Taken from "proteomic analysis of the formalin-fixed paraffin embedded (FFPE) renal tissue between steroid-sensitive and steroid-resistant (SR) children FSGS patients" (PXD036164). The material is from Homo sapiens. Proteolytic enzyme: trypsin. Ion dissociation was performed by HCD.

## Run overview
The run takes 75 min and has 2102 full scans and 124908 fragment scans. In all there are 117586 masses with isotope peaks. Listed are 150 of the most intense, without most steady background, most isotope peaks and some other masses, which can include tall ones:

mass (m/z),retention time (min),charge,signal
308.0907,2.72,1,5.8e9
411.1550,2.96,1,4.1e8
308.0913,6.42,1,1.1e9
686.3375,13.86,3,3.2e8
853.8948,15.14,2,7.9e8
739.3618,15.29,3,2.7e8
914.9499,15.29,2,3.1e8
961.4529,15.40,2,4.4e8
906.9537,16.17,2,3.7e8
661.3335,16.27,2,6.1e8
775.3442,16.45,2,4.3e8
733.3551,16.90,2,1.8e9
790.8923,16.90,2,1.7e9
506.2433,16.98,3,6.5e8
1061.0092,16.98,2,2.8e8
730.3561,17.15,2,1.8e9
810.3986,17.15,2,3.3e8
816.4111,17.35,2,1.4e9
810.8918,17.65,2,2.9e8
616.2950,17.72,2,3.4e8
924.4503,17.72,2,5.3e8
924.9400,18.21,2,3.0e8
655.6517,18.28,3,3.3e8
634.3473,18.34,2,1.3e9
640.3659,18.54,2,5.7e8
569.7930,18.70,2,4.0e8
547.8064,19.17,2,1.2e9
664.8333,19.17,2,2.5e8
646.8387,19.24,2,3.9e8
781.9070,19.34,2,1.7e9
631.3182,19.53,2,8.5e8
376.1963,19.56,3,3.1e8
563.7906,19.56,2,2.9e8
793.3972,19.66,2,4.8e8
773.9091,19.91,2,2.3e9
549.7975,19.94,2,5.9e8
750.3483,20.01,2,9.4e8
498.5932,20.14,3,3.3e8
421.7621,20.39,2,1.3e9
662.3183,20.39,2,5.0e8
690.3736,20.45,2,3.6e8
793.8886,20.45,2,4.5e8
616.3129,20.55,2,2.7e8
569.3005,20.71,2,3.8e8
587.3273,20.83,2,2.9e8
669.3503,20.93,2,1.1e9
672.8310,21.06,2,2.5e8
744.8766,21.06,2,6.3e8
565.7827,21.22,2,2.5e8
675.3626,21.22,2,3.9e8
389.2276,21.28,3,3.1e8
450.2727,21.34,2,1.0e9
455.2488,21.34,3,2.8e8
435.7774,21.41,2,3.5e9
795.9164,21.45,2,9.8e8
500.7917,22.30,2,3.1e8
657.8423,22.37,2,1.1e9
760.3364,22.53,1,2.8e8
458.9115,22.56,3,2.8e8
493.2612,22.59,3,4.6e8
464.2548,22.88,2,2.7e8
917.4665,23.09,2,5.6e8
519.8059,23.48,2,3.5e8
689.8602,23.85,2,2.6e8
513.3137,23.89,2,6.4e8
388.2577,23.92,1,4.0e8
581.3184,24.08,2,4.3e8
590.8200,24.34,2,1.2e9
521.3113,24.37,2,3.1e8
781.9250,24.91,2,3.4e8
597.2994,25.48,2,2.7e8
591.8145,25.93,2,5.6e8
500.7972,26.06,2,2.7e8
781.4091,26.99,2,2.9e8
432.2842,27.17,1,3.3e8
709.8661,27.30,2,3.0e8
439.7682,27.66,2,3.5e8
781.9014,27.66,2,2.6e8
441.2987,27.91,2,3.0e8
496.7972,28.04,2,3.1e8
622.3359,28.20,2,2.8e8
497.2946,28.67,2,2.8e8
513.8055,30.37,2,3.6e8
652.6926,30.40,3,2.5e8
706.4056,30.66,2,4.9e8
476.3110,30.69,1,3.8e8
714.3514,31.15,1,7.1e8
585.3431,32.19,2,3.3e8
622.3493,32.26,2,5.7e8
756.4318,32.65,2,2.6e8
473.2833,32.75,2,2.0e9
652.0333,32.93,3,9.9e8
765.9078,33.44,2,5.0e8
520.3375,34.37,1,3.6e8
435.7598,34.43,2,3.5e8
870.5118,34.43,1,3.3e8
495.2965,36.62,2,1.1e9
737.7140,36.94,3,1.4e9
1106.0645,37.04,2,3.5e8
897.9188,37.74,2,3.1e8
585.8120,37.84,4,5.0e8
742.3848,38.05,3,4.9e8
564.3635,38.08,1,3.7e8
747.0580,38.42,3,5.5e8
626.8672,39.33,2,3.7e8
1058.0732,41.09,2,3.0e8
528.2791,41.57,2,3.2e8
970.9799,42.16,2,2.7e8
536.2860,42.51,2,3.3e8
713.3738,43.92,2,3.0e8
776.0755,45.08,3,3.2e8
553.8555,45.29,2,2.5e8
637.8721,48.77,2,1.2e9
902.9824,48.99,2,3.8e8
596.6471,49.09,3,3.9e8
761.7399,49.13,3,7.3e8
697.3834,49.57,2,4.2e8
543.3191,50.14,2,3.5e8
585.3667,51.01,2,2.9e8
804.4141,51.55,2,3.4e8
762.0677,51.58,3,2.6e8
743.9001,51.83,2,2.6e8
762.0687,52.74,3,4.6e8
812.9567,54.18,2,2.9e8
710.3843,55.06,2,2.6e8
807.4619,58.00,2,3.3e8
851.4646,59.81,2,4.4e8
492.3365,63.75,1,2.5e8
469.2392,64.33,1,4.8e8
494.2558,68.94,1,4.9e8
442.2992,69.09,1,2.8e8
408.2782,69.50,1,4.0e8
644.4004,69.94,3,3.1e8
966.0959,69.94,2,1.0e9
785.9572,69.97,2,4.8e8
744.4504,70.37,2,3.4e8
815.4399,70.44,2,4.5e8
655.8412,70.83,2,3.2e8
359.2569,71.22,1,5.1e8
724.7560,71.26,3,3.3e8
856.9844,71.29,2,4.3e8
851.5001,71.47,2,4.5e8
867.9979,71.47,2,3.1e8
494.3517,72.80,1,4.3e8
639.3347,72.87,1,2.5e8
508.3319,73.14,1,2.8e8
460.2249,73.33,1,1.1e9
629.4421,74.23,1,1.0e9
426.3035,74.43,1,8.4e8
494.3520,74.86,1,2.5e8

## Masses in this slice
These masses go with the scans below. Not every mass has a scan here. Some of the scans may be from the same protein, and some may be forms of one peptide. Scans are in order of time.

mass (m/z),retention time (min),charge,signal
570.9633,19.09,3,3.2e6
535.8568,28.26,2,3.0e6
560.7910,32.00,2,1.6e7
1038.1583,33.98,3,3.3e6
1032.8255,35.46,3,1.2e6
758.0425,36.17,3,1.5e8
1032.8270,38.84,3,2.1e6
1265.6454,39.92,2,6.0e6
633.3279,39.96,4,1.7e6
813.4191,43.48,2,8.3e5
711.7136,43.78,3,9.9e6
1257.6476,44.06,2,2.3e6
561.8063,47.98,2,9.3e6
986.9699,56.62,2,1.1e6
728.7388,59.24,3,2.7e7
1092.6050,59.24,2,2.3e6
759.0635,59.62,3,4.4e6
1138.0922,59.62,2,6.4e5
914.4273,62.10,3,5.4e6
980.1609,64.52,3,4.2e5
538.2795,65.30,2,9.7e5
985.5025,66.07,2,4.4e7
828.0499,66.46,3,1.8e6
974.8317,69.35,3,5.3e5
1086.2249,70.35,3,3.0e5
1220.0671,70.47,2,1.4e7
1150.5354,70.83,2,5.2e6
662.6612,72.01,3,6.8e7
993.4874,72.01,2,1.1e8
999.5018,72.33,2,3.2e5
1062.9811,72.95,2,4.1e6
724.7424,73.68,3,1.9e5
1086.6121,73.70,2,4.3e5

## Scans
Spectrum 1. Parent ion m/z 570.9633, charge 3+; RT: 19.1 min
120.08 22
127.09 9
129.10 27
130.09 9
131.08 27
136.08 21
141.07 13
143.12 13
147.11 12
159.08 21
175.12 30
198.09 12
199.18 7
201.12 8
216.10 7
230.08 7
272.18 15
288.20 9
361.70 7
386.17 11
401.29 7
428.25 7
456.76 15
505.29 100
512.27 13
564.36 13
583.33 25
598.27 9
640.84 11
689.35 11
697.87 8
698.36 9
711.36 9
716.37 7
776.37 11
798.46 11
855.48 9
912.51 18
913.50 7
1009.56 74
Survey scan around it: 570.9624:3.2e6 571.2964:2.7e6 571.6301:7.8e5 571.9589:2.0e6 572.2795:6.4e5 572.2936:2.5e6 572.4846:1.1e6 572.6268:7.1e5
Peaks accounted for:
  175.12 y1 +R
  288.20 y2 +L
  401.29 y3 +I
  564.36 y4 +Y
  798.46 y6 +PH
  855.48 y7 +G
  428.25 y7²⁺
  912.51 y8 +G
  456.76 y8²⁺
  1009.56 y9 +P
  505.29 y9²⁺
  583.33 y10²⁺ +K(+27.99)
  640.84 y11²⁺ +D
  697.87 y12²⁺ +N
  159.08 b2 +AS
  216.10 b3 +G
  689.35 y12-NH3²⁺
  141.07 b2-H2O
  198.09 b3-H2O
  131.08 a2
  230.08 ND internal
  386.17 NDK(+27.99) internal
  136.08 immonium Y
Best hit: ASGTNDK(+27.99)PGGPHYILR - probable, 90%

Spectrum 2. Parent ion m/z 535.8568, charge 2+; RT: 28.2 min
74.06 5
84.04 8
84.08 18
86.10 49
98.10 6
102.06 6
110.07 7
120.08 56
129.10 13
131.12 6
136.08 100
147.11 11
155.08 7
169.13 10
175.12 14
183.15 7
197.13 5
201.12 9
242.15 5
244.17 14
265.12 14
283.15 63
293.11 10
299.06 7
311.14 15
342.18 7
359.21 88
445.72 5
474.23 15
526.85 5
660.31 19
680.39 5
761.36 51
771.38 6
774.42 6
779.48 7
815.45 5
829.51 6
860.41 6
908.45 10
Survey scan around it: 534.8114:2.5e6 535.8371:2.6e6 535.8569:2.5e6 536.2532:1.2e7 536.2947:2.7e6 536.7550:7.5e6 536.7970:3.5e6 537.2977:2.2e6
Peaks accounted for: -
Best hit: none found

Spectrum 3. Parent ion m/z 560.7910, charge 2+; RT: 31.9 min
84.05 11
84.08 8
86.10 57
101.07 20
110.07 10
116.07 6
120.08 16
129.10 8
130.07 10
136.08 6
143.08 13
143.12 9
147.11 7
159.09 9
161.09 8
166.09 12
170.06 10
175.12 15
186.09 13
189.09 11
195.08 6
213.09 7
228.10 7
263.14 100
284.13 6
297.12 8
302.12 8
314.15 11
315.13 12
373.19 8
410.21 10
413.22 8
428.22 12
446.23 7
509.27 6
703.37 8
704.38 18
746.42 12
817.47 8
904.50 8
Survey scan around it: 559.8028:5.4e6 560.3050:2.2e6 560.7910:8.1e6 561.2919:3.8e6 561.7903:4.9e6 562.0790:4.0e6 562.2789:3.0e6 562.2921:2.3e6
Peaks accounted for:
  166.09 y1 +F
  263.14 y2 +P
  189.09 b2 +ST
  446.23 b5 +GSI
  228.10 b3-H2O
  315.13 b4-H2O
  428.22 b5-H2O
  161.09 a2
  186.09 GQ internal
  314.15 GQQ internal
  413.22 VGQQ internal
  84.05 immonium Q-NH3
  86.10 immonium L/I
  101.07 immonium Q
  120.08 immonium F
Best hit: STGSIVGQQPF - favoured, 80%; alternatively something unlisted - outside chance, 20%

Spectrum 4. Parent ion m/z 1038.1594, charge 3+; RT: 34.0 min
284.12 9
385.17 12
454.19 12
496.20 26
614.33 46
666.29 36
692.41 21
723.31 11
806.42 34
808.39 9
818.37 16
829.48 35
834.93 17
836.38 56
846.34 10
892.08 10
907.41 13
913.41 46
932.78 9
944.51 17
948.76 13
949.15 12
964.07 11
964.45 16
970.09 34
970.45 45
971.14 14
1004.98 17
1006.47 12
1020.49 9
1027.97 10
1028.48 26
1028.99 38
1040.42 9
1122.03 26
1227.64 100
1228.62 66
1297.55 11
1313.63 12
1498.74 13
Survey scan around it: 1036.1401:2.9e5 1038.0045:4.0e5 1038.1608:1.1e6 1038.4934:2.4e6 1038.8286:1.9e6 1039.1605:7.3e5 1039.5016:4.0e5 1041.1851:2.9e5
Peaks accounted for:
  692.41 y6
  829.48 y7 +H
  944.51 y8 +D
  1227.64 y11 +PSV
  614.33 y11²⁺
  1498.74 y14 +P(+15.99)GT
  806.42 y15²⁺ +P(+15.99)
  834.93 y16²⁺ +G
  1028.99 y20²⁺
  1020.49 y20-NH3²⁺
Best hit: GFP(+15.99)GP(+15.99)P(+15.99)GP(+15.99)DGLP(+15.99)GSMGP(+15.99)P(+15.99)GTPSVDHGFLVTR - outside chance, 30%; alternatively something unlisted - favoured, 70%

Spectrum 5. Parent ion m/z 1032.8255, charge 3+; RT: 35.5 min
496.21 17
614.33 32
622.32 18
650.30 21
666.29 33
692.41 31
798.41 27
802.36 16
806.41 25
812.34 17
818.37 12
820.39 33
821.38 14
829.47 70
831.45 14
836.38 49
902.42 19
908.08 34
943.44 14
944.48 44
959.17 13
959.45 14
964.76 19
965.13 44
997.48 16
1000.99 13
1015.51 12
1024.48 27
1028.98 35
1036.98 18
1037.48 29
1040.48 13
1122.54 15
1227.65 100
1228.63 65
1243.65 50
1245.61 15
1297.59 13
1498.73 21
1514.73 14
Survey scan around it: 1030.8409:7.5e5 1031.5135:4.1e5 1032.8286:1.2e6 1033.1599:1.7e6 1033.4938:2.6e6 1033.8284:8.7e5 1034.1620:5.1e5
Peaks accounted for:
  692.41 y6
  829.47 y7 +H
  944.48 y8 +D
  1227.65 y11 +PSV
  614.33 y11²⁺
  806.41 y15²⁺
  1036.98 y20²⁺
  1024.48 b11
  943.44 y18-NH3²⁺
  1037.48 y20²⁺ M+1
Best hit: GFP(+15.99)GPP(+15.99)GPDGLP(+15.99)GSM(+15.99)GP(+15.99)P(+15.99)GTPSVDHGFLVTR - outside chance, 30%; alternatively something unlisted - favoured, 70%

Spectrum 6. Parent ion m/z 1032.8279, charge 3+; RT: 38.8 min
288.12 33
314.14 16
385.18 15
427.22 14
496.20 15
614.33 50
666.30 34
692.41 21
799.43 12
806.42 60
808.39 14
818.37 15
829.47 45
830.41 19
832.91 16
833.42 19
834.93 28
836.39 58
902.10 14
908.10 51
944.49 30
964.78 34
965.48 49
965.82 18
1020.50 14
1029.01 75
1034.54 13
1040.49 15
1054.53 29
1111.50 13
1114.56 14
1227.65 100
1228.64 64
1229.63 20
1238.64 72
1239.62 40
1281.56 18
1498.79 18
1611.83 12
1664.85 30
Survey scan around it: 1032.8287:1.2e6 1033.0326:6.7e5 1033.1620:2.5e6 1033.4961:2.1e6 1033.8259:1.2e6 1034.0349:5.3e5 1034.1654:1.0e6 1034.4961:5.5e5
Peaks accounted for:
  692.41 y6
  829.47 y7 +H
  944.49 y8 +D
  1227.65 y11 +PSV
  614.33 y11²⁺
  1498.79 y14 +P(+15.99)GT
  1611.83 y15 +P(+15.99)
  806.42 y15²⁺
  834.93 y16²⁺ +G
  1029.01 y20²⁺
  1040.49 b11
  1020.50 y20-NH3²⁺
  385.18 P(+15.99)P(+15.99)GT internal
  496.20 PP(+15.99)GP(+15.99)D internal
Best hit: GFP(+15.99)GPP(+15.99)GP(+15.99)DGLP(+15.99)GSMGP(+15.99)P(+15.99)GTPSVDHGFLVTR - outside chance, 15%; alternatively GFP(+15.99)GP(+15.99)P(+15.99)GPDGLP(+15.99)GSMGP(+15.99)P(+15.99)GTPSVDHGFLVTR - outside chance, 15%; alternatively something unlisted - favoured, 70%
These differ only in where the modification sits.

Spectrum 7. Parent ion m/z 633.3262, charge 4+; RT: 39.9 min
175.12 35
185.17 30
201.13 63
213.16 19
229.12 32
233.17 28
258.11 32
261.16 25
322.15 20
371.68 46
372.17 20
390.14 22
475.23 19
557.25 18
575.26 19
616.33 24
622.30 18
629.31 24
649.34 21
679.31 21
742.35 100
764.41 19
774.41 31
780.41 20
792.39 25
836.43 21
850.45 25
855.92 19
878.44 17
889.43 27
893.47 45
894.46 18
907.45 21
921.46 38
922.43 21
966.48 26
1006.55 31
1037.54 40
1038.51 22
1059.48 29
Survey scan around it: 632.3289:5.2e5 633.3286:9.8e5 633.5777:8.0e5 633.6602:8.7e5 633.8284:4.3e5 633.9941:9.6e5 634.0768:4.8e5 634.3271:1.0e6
Peaks accounted for:
  175.12 y1 +R
  475.23 y4 +QGD
  629.31 y6 +GP
  742.35 y7 +P(+15.99)
  371.68 y7²⁺
  889.43 y8 +F
  1059.48 y10 +P(+15.99)G
  213.16 b2 +IV
  185.17 a2
Best hit: IVPLP(+15.99)GPP(+15.99)GAEGLPGSP(+15.99)GFP(+15.99)GPQGDR - outside chance, 10%; alternatively IVPLP(+15.99)GPPGAEGLP(+15.99)GSP(+15.99)GFP(+15.99)GPQGDR - outside chance, 10%; alternatively IVPLPGPP(+15.99)GAEGLP(+15.99)GSP(+15.99)GFP(+15.99)GPQGDR - outside chance, 10%; alternatively something unlisted - favoured, 70%
These differ only in where the modification sits.

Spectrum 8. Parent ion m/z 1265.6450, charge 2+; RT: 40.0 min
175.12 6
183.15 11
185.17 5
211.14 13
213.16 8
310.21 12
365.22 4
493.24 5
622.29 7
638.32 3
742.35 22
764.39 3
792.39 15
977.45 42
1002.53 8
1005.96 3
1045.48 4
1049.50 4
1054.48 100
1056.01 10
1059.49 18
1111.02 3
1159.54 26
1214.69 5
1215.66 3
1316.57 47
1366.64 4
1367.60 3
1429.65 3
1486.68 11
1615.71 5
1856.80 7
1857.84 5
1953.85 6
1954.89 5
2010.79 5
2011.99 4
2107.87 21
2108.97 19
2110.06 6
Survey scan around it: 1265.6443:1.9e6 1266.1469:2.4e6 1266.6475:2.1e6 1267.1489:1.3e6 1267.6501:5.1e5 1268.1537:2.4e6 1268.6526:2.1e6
Peaks accounted for:
  175.12 y1 +R
  742.35 y7
  1059.49 y10 +P(+15.99)GF
  1316.57 y13 +P(+15.99)GS
  1429.65 y14 +L
  1486.68 y15 +G
  1615.71 y16 +E
  977.45 y20²⁺
  1005.96 y21²⁺ +G
  1054.48 y22²⁺ +P
  1111.02 y23²⁺ +L
  1159.54 y24²⁺ +P
  213.16 b2 +IV
  310.21 b3 +P
  1214.69 b13
  1045.48 y22-H2O²⁺
  185.17 a2
  183.15 PL-CO internal
  211.14 PL internal
  365.22 PLPG internal
  493.24 PGPP(+15.99)GA internal
Best hit: IVPLPGPP(+15.99)GAEGLP(+15.99)GSP(+15.99)GFP(+15.99)GPQGDR - outside chance, 35%; alternatively something unlisted - favoured, 65%

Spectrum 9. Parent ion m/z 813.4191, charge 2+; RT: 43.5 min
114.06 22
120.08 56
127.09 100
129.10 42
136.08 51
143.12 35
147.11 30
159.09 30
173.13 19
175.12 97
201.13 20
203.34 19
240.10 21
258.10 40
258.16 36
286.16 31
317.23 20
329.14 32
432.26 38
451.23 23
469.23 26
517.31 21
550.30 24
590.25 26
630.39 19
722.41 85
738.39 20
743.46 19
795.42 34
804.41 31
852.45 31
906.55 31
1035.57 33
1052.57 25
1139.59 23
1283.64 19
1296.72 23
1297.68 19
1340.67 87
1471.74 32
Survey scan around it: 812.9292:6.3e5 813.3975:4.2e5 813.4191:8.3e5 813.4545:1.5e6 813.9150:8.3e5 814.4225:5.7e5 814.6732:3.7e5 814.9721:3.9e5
Peaks accounted for:
  175.12 y1 +R
  738.39 y6
  852.45 y7 +N
  1052.57 y9 +SL
  1139.59 y10 +S
  1283.64 y12 +GS
  1340.67 y13 +G
  286.16 b2 +VW
  258.16 a2
  804.41 parent-H2O²⁺
  136.08 immonium Y
  159.09 immonium W
Best hit: VWGGSSSLNAMVYVR - secure, 99%

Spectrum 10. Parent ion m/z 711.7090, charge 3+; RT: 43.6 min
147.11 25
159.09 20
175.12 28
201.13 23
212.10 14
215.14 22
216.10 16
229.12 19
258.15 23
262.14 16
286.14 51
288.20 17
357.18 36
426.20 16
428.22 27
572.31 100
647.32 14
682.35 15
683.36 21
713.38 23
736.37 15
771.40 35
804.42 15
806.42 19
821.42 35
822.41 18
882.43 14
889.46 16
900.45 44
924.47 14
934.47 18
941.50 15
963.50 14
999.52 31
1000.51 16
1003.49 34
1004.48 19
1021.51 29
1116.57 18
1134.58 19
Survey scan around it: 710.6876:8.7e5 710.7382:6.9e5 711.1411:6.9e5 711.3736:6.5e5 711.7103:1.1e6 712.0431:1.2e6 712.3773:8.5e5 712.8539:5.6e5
Peaks accounted for:
  147.11 y1 +K
  262.14 y2 +D
  572.31 y5 +PNV
  771.40 y7 +AQ
  900.45 y8 +E
  999.52 y9 +V
  924.47 y18²⁺
  286.14 b3 +(+27.99)-GSL
  357.18 b4 +A
  428.22 b5 +A
  806.42 b9
  934.47 b10 +Q
  1021.51 b11 +S
  1134.58 b12 +L
  229.12 y4-H2O²⁺
  682.35 y6-H2O
  882.43 y8-H2O
  1003.49 b11-H2O
  1004.48 b11-NH3
  1116.57 b12-H2O
  821.42 b17-NH3²⁺
  258.15 a3
  201.13 SL internal
  212.10 PN internal
  216.10 QS internal
Best hit: (+27.99)-GSLAAVAHAQSLVEAQPNVDK - probable, 90%

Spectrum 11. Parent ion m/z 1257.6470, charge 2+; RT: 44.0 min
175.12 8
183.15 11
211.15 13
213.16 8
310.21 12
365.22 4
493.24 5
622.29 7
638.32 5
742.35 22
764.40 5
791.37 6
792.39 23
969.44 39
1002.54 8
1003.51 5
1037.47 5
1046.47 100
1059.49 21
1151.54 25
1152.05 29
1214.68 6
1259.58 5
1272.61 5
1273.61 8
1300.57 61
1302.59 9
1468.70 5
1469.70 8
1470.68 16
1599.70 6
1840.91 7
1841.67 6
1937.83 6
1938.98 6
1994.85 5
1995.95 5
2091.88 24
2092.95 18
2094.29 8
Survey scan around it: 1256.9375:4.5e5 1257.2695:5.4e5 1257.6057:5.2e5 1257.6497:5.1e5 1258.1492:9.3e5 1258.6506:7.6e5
Peaks accounted for:
  175.12 y1 +R
  742.35 y7
  1059.49 y10 +P(+15.99)GF
  1300.57 y13 +PGS
  1470.68 y15 +GL
  969.44 y20²⁺
  1046.47 y22²⁺ +PG
  213.16 b2 +IV
  310.21 b3 +P
  1214.68 b13
  791.37 y16-H2O²⁺
  1037.47 y22-H2O²⁺
  183.15 PL-CO internal
  211.15 PL internal
  365.22 PLPG internal
  493.24 PGPP(+15.99)GA internal
Best hit: IVPLPGPP(+15.99)GAEGLPGSP(+15.99)GFP(+15.99)GPQGDR - outside chance, 25%; alternatively IVPLP(+15.99)GPPGAEGLPGSP(+15.99)GFP(+15.99)GPQGDR - outside chance, 5%; alternatively something unlisted - favoured, 70%
These differ only in where the modification sits.

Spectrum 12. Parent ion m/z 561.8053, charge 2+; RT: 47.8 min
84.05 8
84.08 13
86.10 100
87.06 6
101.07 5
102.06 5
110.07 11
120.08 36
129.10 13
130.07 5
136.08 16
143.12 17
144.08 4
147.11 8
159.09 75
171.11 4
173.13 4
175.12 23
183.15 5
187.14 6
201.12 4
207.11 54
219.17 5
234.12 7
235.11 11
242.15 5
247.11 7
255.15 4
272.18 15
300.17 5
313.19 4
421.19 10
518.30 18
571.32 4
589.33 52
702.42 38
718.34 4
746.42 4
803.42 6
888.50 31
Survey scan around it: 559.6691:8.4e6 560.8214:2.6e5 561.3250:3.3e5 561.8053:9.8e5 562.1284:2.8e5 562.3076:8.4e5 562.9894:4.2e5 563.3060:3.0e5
Peaks accounted for:
  175.12 y1 +R
  518.30 y4 +TIE
  589.33 y5 +A
  702.42 y6 +L
  888.50 y7 +W
  235.11 b2 +SF
  421.19 b3 +W
  571.32 y5-H2O
  207.11 a2
  84.05 immonium E-H2O
  86.10 immonium L/I
  102.06 immonium E
  120.08 immonium F
  159.09 immonium W
Best hit: SFWLATIER - secure, 99%

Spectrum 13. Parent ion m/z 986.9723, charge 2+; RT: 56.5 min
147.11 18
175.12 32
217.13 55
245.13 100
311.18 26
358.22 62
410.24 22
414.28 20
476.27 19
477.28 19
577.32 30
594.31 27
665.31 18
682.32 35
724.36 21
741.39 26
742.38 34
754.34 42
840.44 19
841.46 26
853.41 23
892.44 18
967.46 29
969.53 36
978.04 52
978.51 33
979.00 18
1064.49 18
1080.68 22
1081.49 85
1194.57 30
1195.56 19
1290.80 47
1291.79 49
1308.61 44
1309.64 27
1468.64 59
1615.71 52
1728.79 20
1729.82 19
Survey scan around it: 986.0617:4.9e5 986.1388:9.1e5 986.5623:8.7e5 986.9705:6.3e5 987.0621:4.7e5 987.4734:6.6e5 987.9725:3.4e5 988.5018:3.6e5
Peaks accounted for:
  175.12 y1 +R
  594.31 y5
  754.34 y6 +C(+57.02)
  853.41 y7 +V
  1081.49 y9 +NN
  1194.57 y10 +I
  1308.61 y11 +N
  1468.64 y12 +C(+57.02)
  1615.71 y13 +F
  1728.79 y14 +L
  245.13 b2 +PF
  358.22 b3 +L
  665.31 b5 +FC(+57.02)
  892.44 b7 +NI
  217.13 a2
Best hit: PFLFC(+57.02)NINNVC(+57.02)NFASR - secure, 99%

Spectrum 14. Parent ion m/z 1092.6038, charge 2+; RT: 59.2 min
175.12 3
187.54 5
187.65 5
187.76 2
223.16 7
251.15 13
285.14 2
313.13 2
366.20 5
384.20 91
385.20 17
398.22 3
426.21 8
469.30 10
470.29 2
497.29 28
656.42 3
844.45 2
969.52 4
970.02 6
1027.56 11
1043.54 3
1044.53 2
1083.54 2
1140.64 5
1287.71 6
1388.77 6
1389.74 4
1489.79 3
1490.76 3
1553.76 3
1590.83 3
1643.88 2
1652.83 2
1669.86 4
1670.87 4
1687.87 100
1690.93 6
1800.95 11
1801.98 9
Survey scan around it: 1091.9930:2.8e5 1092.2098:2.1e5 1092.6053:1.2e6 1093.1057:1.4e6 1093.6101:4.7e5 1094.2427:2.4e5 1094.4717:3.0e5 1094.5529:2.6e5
Peaks accounted for:
  175.12 y1 +R
  656.42 y6
  1027.56 y10
  1140.64 y11 +I
  1287.71 y12 +F
  1388.77 y13 +T
  1489.79 y14 +T
  844.45 y16²⁺ +PT
  969.52 y18²⁺ +HL
  384.20 b3 +VFH
  497.29 b4 +L
  1670.87 y16-NH3
  366.20 b3-H2O
  469.30 a4
  223.16 HL-CO internal
  251.15 HL internal
  285.14 FH internal
  398.22 FHL internal
  970.02 y18²⁺ M+1
Best hit: VFHLPTTTFIGGQESALPLR - secure, 99%

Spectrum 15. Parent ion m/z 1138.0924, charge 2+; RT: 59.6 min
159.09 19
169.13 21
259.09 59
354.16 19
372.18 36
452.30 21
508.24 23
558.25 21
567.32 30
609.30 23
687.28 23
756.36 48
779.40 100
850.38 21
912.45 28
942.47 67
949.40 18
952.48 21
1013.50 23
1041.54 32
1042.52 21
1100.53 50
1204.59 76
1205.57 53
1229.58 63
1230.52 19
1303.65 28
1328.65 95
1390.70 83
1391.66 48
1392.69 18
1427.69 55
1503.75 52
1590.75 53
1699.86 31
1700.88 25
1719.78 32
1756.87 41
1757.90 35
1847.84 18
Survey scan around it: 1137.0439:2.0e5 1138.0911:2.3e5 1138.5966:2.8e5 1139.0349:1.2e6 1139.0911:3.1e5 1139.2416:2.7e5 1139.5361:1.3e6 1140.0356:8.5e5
Peaks accounted for: -
Best hit: unidentified

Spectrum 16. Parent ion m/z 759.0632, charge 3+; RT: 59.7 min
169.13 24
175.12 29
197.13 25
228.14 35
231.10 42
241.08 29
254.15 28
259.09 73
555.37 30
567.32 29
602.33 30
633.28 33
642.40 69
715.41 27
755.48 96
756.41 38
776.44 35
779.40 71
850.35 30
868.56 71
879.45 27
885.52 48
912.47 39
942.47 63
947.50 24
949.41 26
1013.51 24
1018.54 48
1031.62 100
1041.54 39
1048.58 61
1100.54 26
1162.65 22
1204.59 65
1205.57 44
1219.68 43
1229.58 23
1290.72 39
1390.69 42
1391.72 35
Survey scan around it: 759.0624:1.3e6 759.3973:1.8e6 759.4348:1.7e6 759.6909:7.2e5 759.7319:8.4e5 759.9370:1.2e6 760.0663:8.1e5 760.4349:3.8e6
Peaks accounted for:
  567.32 y4
  779.40 y6 +PD
  942.47 y7 +Y
  1041.54 y8 +V
  1204.59 y9 +Y
  1390.69 y11 +SV
  259.09 b2 +EE
  241.08 b2-H2O
  231.10 a2
  254.15 GPV internal
Best hit: EEIFGPVLSVYVYPDDK(+14.02)YK - outside chance, 30%; alternatively EEIFGPVLSVYVYPDD(+14.02)KYK - outside chance, 10%; alternatively something unlisted - uncertain, 60%
These differ only in where the modification sits.

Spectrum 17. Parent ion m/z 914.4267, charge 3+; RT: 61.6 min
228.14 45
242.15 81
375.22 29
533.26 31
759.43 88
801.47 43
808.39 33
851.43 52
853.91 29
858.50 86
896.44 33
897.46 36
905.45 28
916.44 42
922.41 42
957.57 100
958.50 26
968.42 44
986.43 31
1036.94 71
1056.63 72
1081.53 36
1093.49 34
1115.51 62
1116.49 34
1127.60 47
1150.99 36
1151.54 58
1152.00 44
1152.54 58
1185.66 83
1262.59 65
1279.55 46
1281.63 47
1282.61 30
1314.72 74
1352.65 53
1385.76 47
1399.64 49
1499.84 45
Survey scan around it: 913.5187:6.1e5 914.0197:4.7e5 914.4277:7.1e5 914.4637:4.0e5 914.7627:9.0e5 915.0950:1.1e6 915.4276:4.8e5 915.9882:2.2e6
Peaks accounted for:
  533.26 y5
  808.39 y7 +FQ
  968.42 y8 +C(+57.02)
  1115.51 y9 +F
  1399.64 y11 +HF
  986.43 y16²⁺
  1036.94 y17²⁺ +T
  1093.49 y18²⁺ +L
  1150.99 y19²⁺ +D
  242.15 b3 +ALG
  1081.53 b11-H2O
Best hit: ALGAQDLTEAEGWHFFC(+57.02)FQGEATR - probable, 90%

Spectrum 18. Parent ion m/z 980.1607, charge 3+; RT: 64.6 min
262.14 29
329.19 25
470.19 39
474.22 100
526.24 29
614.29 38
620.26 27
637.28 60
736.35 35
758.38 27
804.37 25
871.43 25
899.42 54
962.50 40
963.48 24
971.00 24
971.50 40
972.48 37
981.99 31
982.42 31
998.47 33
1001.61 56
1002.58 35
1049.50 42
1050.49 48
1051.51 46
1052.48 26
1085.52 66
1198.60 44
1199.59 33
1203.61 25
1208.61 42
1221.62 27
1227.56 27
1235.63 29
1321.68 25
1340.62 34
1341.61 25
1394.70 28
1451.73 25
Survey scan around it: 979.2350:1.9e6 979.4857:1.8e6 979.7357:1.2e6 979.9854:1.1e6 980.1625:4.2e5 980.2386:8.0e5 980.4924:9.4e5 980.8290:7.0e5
Peaks accounted for:
  262.14 y2 +DK
  474.22 y4 +PD
  637.28 y5 +Y
  736.35 y6 +V
  899.42 y7 +Y
  998.47 y8 +V
  1085.52 y9 +S
  1198.60 y10 +L
  1394.70 y12 +PV
  1451.73 y13 +G
  470.19 b4
  1227.56 b10
  614.29 b10²⁺
  1340.62 b11 +I
  971.00 b17²⁺
  620.26 y5-NH3
  758.38 PIM(+15.99)K(+14.02)EE internal
  971.50 b17²⁺ M+1
Best hit: DPQEPIM(+15.99)K(+14.02)EEIFGPVLSVYVYPDDK - uncertain, 40%; alternatively DPQEP(+15.99)IMK(+14.02)EEIFGPVLSVYVYPDDK - outside chance, 15%; alternatively DPQEPIM(+15.99)KEE(+14.02)IFGPVLSVYVYPDDK - outside chance, 15%; alternatively DPQEPIM(+15.99)KE(+14.02)EIFGPVLSVYVYPDDK - outside chance, 15%; alternatively something unlisted - outside chance, 15%
These differ only in where the modification sits.

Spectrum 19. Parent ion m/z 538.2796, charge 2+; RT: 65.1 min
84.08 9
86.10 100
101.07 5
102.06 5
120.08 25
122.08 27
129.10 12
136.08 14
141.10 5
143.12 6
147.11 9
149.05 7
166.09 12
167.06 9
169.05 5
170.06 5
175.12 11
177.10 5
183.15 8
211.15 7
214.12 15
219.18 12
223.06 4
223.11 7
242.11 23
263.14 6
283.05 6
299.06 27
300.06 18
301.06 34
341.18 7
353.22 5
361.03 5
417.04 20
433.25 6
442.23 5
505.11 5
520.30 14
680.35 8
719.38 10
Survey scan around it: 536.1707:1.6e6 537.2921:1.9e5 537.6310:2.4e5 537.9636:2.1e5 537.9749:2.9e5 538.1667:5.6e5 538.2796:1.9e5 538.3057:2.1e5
Peaks accounted for:
  166.09 y1 +F
  223.11 y2 +G
  433.25 y4 +PL
  242.11 b3 +(+27.99)-GGV
  341.18 b4 +V
  442.23 b5 +T
  214.12 a3
  86.10 immonium L/I
  120.08 immonium F
Best hit: (+27.99)-GGVVTSNPLGF - favoured, 70%; alternatively something unlisted - outside chance, 30%

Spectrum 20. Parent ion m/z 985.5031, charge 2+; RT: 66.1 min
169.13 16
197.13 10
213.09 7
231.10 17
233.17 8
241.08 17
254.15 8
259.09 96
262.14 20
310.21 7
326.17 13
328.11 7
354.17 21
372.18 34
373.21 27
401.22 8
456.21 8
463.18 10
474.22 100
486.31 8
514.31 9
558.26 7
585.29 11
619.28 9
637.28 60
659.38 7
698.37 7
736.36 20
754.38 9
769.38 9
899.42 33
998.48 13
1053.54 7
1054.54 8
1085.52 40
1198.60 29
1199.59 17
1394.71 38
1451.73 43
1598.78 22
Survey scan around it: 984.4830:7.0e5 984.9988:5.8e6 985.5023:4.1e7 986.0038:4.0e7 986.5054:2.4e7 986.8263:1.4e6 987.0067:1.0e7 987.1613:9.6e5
Peaks accounted for:
  262.14 y2 +DK
  474.22 y4 +PD
  637.28 y5 +Y
  736.36 y6 +V
  899.42 y7 +Y
  998.48 y8 +V
  1085.52 y9 +S
  1198.60 y10 +L
  1394.71 y12 +PV
  1451.73 y13 +G
  259.09 b2 +EE
  372.18 b3 +I
  456.21 y4-H2O
  619.28 y5-H2O
  241.08 b2-H2O
  354.17 b3-H2O
  558.26 b5-H2O
  754.38 b7-H2O
  231.10 a2
  169.13 PV-CO internal
  197.13 PV internal
  213.09 PD internal
  254.15 GPV internal
  310.21 PVL internal
  328.11 PDD internal
  401.22 FGPV internal
Best hit: EEIFGPVLSVYVYPDDK - secure, 99%

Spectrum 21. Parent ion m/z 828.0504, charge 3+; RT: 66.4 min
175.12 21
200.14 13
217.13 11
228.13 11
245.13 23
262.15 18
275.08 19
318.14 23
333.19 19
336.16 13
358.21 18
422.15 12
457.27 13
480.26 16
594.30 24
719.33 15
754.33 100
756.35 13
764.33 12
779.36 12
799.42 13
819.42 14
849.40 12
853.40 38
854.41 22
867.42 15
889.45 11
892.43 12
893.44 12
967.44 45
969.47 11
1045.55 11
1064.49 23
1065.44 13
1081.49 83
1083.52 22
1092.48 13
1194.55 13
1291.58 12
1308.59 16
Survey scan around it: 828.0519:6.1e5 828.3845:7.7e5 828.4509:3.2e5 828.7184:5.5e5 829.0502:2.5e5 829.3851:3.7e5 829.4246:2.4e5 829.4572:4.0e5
Peaks accounted for: -
Best hit: unknown

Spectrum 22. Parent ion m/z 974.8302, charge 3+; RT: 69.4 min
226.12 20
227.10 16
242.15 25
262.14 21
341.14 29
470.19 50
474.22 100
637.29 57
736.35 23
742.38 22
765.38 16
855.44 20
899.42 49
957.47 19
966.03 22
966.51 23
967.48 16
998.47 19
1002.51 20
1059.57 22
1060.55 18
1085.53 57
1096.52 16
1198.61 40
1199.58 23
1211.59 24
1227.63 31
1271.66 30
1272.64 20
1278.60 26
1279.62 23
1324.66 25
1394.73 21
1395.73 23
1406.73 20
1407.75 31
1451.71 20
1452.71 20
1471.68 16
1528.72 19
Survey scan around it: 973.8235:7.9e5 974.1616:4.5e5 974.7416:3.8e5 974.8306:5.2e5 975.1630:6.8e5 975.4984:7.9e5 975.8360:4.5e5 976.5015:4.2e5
Against scan 20, this peptide measures about 952.48 Da heavier. The peaks in common include that scan's y5, y6, y7, y8, y9, y10, y12 and y13. Moved by the same mass: scan 20's b3 to 1324.66 (b11 here).
Peaks accounted for:
  262.14 y2 +DK
  474.22 y4 +PD
  637.29 y5 +Y
  736.35 y6 +V
  899.42 y7 +Y
  998.47 y8 +V
  1085.53 y9 +S
  1198.61 y10 +L
  1394.73 y12 +PV
  1451.71 y13 +G
  341.14 b3 +DPQ
  470.19 b4 +E
  1324.66 b11
  1528.72 b13 +FG
  226.12 PQ internal
  227.10 EP internal
  742.38 PIMK(+14.02)EE internal
  1395.73 y12 M+1
  1452.71 y13 M+1
Best hit: DPQEPIMK(+14.02)EEIFGPVLSVYVYPDDK - uncertain, 50%; alternatively DPQEPIMKE(+14.02)EIFGPVLSVYVYPDDK - outside chance, 15%; alternatively DPQEPIMKEE(+14.02)IFGPVLSVYVYPDDK - outside chance, 15%; alternatively something unlisted - outside chance, 20%
These differ only in where the modification sits.

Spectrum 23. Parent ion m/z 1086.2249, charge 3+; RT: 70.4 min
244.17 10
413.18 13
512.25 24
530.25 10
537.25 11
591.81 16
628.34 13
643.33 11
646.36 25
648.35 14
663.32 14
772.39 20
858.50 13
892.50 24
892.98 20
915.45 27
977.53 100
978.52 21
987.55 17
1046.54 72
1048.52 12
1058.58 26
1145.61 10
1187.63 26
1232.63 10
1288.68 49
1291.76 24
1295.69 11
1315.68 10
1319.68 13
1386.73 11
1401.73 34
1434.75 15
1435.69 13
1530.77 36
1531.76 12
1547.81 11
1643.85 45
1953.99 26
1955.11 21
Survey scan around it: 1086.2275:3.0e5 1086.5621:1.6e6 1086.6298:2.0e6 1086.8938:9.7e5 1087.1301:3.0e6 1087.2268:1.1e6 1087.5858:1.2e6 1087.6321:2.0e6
Peaks accounted for:
  537.25 y5
  1046.54 y10
  1145.61 y11 +V
  1232.63 y12 +S
  1319.68 y13 +S
  1434.75 y28²⁺
  1531.76 y29²⁺ +H(+57.02)
  915.45 b8
  591.81 b11²⁺ +PLG
  1295.69 b12 +I
  648.35 b12²⁺
  1530.77 y15-NH3
Best hit: GHH(+57.02)VAQLDPLGILDADLDSSVPADIISSTDK - outside chance, 15%; alternatively GH(+57.02)HVAQLDPLGILDADLDSSVPADIISSTDK - outside chance, 15%; alternatively something unlisted - favoured, 70%
These differ only in where the modification sits.

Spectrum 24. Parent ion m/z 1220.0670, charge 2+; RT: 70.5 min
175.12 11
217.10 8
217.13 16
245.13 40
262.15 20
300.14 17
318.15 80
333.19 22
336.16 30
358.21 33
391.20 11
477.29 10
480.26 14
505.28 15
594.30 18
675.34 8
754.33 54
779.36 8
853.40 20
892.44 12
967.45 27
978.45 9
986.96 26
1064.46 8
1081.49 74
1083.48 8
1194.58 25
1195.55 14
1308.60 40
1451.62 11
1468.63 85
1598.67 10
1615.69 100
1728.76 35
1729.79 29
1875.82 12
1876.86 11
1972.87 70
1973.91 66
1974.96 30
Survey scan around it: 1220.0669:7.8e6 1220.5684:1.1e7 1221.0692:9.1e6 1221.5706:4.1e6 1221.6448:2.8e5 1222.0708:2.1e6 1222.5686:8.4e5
Compared with scan 13, the neutral mass is about 466.19 Da heavier. Recurring here: scan 13's y1, y5, y6, y7, y9, y10, y11 and y12.
Peaks accounted for:
  175.12 y1 +R
  262.15 y2 +S
  333.19 y3 +A
  480.26 y4 +F
  594.30 y5 +N
  754.33 y6 +C(+57.02)
  853.40 y7 +V
  967.45 y8 +N
  1081.49 y9 +N
  1194.58 y10 +I
  1308.60 y11 +N
  1468.63 y12 +C(+57.02)
  986.96 y16²⁺
  336.16 b3 +FST
  1064.46 y9-NH3
  1451.62 y12-NH3
  1598.67 y13-NH3
  978.45 y16-NH3²⁺
  217.10 b2-H2O
  318.15 b3-H2O
  217.13 PF-CO internal
  245.13 PF internal
  358.21 PFL internal
  505.28 PFLF internal
  779.36 PFLFC(+57.02)N internal
Best hit: FSTMPFLFC(+57.02)NINNVC(+57.02)NFASR - secure, 99%

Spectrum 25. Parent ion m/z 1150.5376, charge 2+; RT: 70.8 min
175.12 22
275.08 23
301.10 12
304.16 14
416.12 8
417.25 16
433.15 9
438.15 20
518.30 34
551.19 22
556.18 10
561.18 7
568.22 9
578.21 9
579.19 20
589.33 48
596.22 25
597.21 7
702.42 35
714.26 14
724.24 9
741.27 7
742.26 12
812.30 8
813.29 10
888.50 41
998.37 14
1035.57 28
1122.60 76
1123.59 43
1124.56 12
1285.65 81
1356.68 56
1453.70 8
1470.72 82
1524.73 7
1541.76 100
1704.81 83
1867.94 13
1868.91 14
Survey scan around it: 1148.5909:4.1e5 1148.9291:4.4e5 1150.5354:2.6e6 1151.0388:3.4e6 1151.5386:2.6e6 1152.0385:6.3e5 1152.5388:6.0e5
Relative to scan 12, this peptide measures about 1177.46 Da heavier. Recurring here: that scan's y1, y4, y5, y6 and y7.
Peaks accounted for:
  175.12 y1 +R
  304.16 y2 +E
  417.25 y3 +I
  518.30 y4 +T
  589.33 y5 +A
  702.42 y6 +L
  888.50 y7 +W
  1035.57 y8 +F
  1122.60 y9 +S
  1285.65 y10 +Y
  1356.68 y11 +A
  1470.72 y12 +N
  1541.76 y13 +A
  1867.94 y15 +YY
  433.15 b4
  596.22 b5 +Y
  1453.70 y12-NH3
  1524.73 y13-NH3
  301.10 b3-H2O
  416.12 b4-NH3
  578.21 b5-H2O
  579.19 b5-NH3
  741.27 b6-H2O
  742.26 b6-NH3
  812.30 b7-H2O
  813.29 b7-NH3
  998.37 b9-NH3
  568.22 a5
  275.08 C(+57.02)N internal
  438.15 C(+57.02)NY internal
Best hit: GTC(+57.02)NYYANAYSFWLATIER - secure, 99%

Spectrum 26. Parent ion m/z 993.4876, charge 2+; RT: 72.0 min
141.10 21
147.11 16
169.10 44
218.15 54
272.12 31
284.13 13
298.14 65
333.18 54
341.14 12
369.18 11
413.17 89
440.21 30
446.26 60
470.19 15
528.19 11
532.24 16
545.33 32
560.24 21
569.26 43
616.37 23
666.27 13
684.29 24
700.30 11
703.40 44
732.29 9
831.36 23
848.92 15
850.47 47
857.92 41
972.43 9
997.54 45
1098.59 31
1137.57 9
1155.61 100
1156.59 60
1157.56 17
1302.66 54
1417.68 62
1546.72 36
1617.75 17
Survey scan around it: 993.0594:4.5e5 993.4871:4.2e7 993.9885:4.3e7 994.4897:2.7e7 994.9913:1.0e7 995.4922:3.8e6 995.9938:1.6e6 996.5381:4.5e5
Peaks accounted for:
  147.11 y1 +K
  218.15 y2 +A
  333.18 y3 +D
  446.26 y4 +I
  545.33 y5 +V
  616.37 y6 +A
  703.40 y7 +S
  850.47 y8 +F
  997.54 y9 +F
  1098.59 y10 +T
  1155.61 y11 +G
  857.92 y16²⁺
  272.12 b3 +VGD
  369.18 b4 +P
  440.21 b5 +A
  569.26 b6 +E
  684.29 b7 +D
  831.36 b8 +F
  848.92 y16-H2O²⁺
  666.27 b7-H2O
  141.10 PA-CO internal
  169.10 PA internal
  284.13 DPA internal
  298.14 PAE internal
  341.14 GDPA internal
  413.17 DPAE internal
  560.24 PAEDF internal
Best hit: VGDPAEDFGTFFSAVIDAK - secure, 99%

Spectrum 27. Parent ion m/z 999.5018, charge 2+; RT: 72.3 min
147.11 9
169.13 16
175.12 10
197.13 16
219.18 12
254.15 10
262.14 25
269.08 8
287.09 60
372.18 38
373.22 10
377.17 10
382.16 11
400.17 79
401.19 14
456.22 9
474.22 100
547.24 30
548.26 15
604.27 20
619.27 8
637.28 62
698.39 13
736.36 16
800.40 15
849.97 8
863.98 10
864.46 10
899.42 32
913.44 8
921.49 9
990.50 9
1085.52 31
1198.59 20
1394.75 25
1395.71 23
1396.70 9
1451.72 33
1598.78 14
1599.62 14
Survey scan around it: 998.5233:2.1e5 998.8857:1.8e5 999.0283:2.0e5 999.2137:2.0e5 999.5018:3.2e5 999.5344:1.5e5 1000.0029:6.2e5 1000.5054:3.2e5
Relative to scan 20, the neutral mass is about 28.00 Da heavier. Shared peaks include that scan's y2, y4, y5, y6, y7, y9 and y10. Moved by the same mass: scan 20's b2 to 287.09, b3 to 400.17.
Peaks accounted for:
  147.11 y1 +K
  262.14 y2 +D
  377.17 y3 +D
  474.22 y4 +P
  637.28 y5 +Y
  736.36 y6 +V
  899.42 y7 +Y
  1085.52 y9 +SV
  1198.59 y10 +L
  287.09 b2 +(+27.99)-EE
  400.17 b3 +I
  547.24 b4 +F
  604.27 b5 +G
  456.22 y4-H2O
  619.27 y5-H2O
  269.08 b2-H2O
  382.16 b3-H2O
  372.18 a3
  990.50 parent-H2O²⁺
  169.13 PV-CO internal
  197.13 PV internal
  254.15 GPV internal
Best hit: (+27.99)-EEIFGPVLSVYVYPDDK - probable, 90%

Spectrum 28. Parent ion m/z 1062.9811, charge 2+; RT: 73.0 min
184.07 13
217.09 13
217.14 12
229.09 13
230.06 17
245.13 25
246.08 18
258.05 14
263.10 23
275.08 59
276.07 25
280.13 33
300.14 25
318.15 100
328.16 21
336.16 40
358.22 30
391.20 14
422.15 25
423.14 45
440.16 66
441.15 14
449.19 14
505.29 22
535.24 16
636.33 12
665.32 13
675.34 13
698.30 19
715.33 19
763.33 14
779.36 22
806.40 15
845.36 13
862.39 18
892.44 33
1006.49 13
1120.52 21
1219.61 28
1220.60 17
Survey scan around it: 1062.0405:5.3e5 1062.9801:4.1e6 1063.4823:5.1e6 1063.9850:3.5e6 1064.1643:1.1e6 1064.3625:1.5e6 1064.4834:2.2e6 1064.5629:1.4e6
Relative to scan 24, this peptide measures about 314.17 Da lighter. Shared peaks include that scan's b3. Shifted by that mass: scan 24's y5 to 280.13 (y2 here), y6 to 440.16 (y3 here).
Peaks accounted for:
  280.13 y2 +NF
  440.16 y3 +C(+57.02)
  336.16 b3 +FST
  263.10 y2-NH3
  422.15 y3-H2O
  423.14 y3-NH3
  217.09 b2-H2O
  318.15 b3-H2O
  449.19 b4-H2O
  806.40 b7-H2O
  328.16 NNV internal
Best hit: FSTMPFLFC(+57.02)NINNVC(+57.02)NF - uncertain, 60%; alternatively something unlisted - uncertain, 40%

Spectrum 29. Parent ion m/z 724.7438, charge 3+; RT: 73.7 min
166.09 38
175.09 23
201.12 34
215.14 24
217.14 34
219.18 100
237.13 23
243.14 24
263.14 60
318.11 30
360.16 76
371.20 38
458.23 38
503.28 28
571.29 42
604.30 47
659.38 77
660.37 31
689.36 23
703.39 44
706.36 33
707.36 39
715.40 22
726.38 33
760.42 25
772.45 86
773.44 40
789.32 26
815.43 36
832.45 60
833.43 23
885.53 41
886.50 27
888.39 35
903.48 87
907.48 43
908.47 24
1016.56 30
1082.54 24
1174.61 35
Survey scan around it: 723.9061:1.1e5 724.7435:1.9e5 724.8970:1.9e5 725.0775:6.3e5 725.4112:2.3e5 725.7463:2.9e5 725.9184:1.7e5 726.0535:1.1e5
Peaks accounted for:
  503.28 y4
  659.38 y5 +K(+27.99)
  772.45 y6 +L
  885.53 y7 +L
  243.14 b2 +IE
  371.20 b3 +Q
  815.43 b7
  215.14 a2
  360.16 PFD internal
  458.23 EQLS internal
Best hit: IEQLSPFPFDLLLK(+27.99)EVQK - outside chance, 30%; alternatively IEQLSPFPFDLLLKEVQK(+27.99) - outside chance, 5%; alternatively something unlisted - favoured, 65%
These differ only in where the modification sits.

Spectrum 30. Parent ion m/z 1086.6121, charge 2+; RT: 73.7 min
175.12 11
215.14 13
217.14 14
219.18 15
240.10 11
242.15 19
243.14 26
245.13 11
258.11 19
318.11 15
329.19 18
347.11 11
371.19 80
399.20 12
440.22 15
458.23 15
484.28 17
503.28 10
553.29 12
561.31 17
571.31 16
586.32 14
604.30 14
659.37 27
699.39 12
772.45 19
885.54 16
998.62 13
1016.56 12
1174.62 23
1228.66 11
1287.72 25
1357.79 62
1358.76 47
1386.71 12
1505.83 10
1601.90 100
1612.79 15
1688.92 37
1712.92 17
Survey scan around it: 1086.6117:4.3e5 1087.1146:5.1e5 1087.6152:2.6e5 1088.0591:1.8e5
Peaks accounted for:
  503.28 y4
  659.37 y5 +K(+27.99)
  772.45 y6 +L
  885.54 y7 +L
  998.62 y8 +L
  1357.79 y11 +PFD
  1601.90 y13 +PF
  1688.92 y14 +S
  243.14 b2 +IE
  371.19 b3 +Q
  484.28 b4 +L
  571.31 b5 +S
  553.29 b5-H2O
  215.14 a2
  217.14 PF-CO internal
  242.15 QL internal
  245.13 PF internal
  329.19 QLS internal
  586.32 PFDLL internal
Best hit: IEQLSPFPFDLLLK(+27.99)EVQK - probable, 90%

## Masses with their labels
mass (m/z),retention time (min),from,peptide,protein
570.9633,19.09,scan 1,ASGTNDK(+27.99)PGGPHYILR,ALDH4A1
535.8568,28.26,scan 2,no label,-
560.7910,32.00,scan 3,STGSIVGQQPF (uncertain),"ALDH4A1, if the peptide is right"
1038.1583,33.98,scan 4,GFP(+15.99)GP(+15.99)P(+15.99)GP(+15.99)DGLP(+15.99)GSMGP(+15.99)P(+15.99)GTPSVDHGFLVTR (only a guess),"COL4A1, if the peptide is right"
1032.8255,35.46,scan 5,GFP(+15.99)GPP(+15.99)GPDGLP(+15.99)GSM(+15.99)GP(+15.99)P(+15.99)GTPSVDHGFLVTR (only a guess),"COL4A1, if the peptide is right"
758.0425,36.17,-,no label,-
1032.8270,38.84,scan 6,GFP(+15.99)GPP(+15.99)GP(+15.99)DGLP(+15.99)GSMGP(+15.99)P(+15.99)GTPSVDHGFLVTR (only a guess),"COL4A1, if the peptide is right"
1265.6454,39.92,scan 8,IVPLPGPP(+15.99)GAEGLP(+15.99)GSP(+15.99)GFP(+15.99)GPQGDR (only a guess),"COL4A1, if the peptide is right"
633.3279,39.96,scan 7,IVPLP(+15.99)GPP(+15.99)GAEGLPGSP(+15.99)GFP(+15.99)GPQGDR (only a guess),"COL4A1, if the peptide is right"
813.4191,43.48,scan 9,VWGGSSSLNAMVYVR,CHDH
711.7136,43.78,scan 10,(+27.99)-GSLAAVAHAQSLVEAQPNVDK,OGDH
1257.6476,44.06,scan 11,IVPLPGPP(+15.99)GAEGLPGSP(+15.99)GFP(+15.99)GPQGDR (only a guess),"COL4A1, if the peptide is right"
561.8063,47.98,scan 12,SFWLATIER,COL4A1
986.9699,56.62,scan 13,PFLFC(+57.02)NINNVC(+57.02)NFASR,COL4A1
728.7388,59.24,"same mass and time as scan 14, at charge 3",VFHLPTTTFIGGQESALPLR,OGDH
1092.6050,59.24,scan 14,VFHLPTTTFIGGQESALPLR,OGDH
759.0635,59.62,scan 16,EEIFGPVLSVYVYPDDK(+14.02)YK (only a guess),"ALDH4A1, if the peptide is right"
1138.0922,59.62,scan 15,no label,-
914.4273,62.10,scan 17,ALGAQDLTEAEGWHFFC(+57.02)FQGEATR,SAT2
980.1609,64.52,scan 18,DPQEPIM(+15.99)K(+14.02)EEIFGPVLSVYVYPDDK (site uncertain),ALDH4A1
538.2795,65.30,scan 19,(+27.99)-GGVVTSNPLGF (uncertain),"ACADVL, if the peptide is right"
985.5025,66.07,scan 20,EEIFGPVLSVYVYPDDK,ALDH4A1
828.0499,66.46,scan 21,no label,-
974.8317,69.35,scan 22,DPQEPIMK(+14.02)EEIFGPVLSVYVYPDDK (site uncertain),ALDH4A1
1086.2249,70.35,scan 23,GHH(+57.02)VAQLDPLGILDADLDSSVPADIISSTDK (only a guess),"OGDH, if the peptide is right"
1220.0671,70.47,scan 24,FSTMPFLFC(+57.02)NINNVC(+57.02)NFASR,COL4A1
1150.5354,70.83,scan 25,GTC(+57.02)NYYANAYSFWLATIER,COL4A1
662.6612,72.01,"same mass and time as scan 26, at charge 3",VGDPAEDFGTFFSAVIDAK,ALDH4A1
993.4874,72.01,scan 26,VGDPAEDFGTFFSAVIDAK,ALDH4A1
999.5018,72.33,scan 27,(+27.99)-EEIFGPVLSVYVYPDDK,ALDH4A1
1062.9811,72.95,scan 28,FSTMPFLFC(+57.02)NINNVC(+57.02)NF (uncertain),"COL4A1, if the peptide is right"
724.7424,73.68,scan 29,IEQLSPFPFDLLLK(+27.99)EVQK (only a guess),"OGDH, if the peptide is right"
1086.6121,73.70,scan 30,IEQLSPFPFDLLLK(+27.99)EVQK,OGDH

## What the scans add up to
- Scans 1, 18, 20, 22, 26 and 27: 4 peptides of Delta-1-pyrroline-5-carboxylate dehydrogenase, mitochondrial (ALDH4A1, P30038). These scans cover residues 377-395, 438-462 and 525-540 of its 563 residues. Scans 3 and 16 may belong here too.
- Scans 10, 14 and 30: 3 peptides of 2-oxoglutarate dehydrogenase complex component E1 (OGDH, Q02218). These scans cover residues 102-122, 185-204 and 930-947 of its 1023 residues. Scans 23 and 29 may belong here too.
- Scans 12, 13, 24 and 25: 4 peptides of Collagen alpha-1(IV) chain (COL4A1, P02462). These scans cover residues 1497-1516 and 1620-1638 of its 1669 residues. Scans 4, 5, 6, 7, 8, 11 and 28 may belong here too.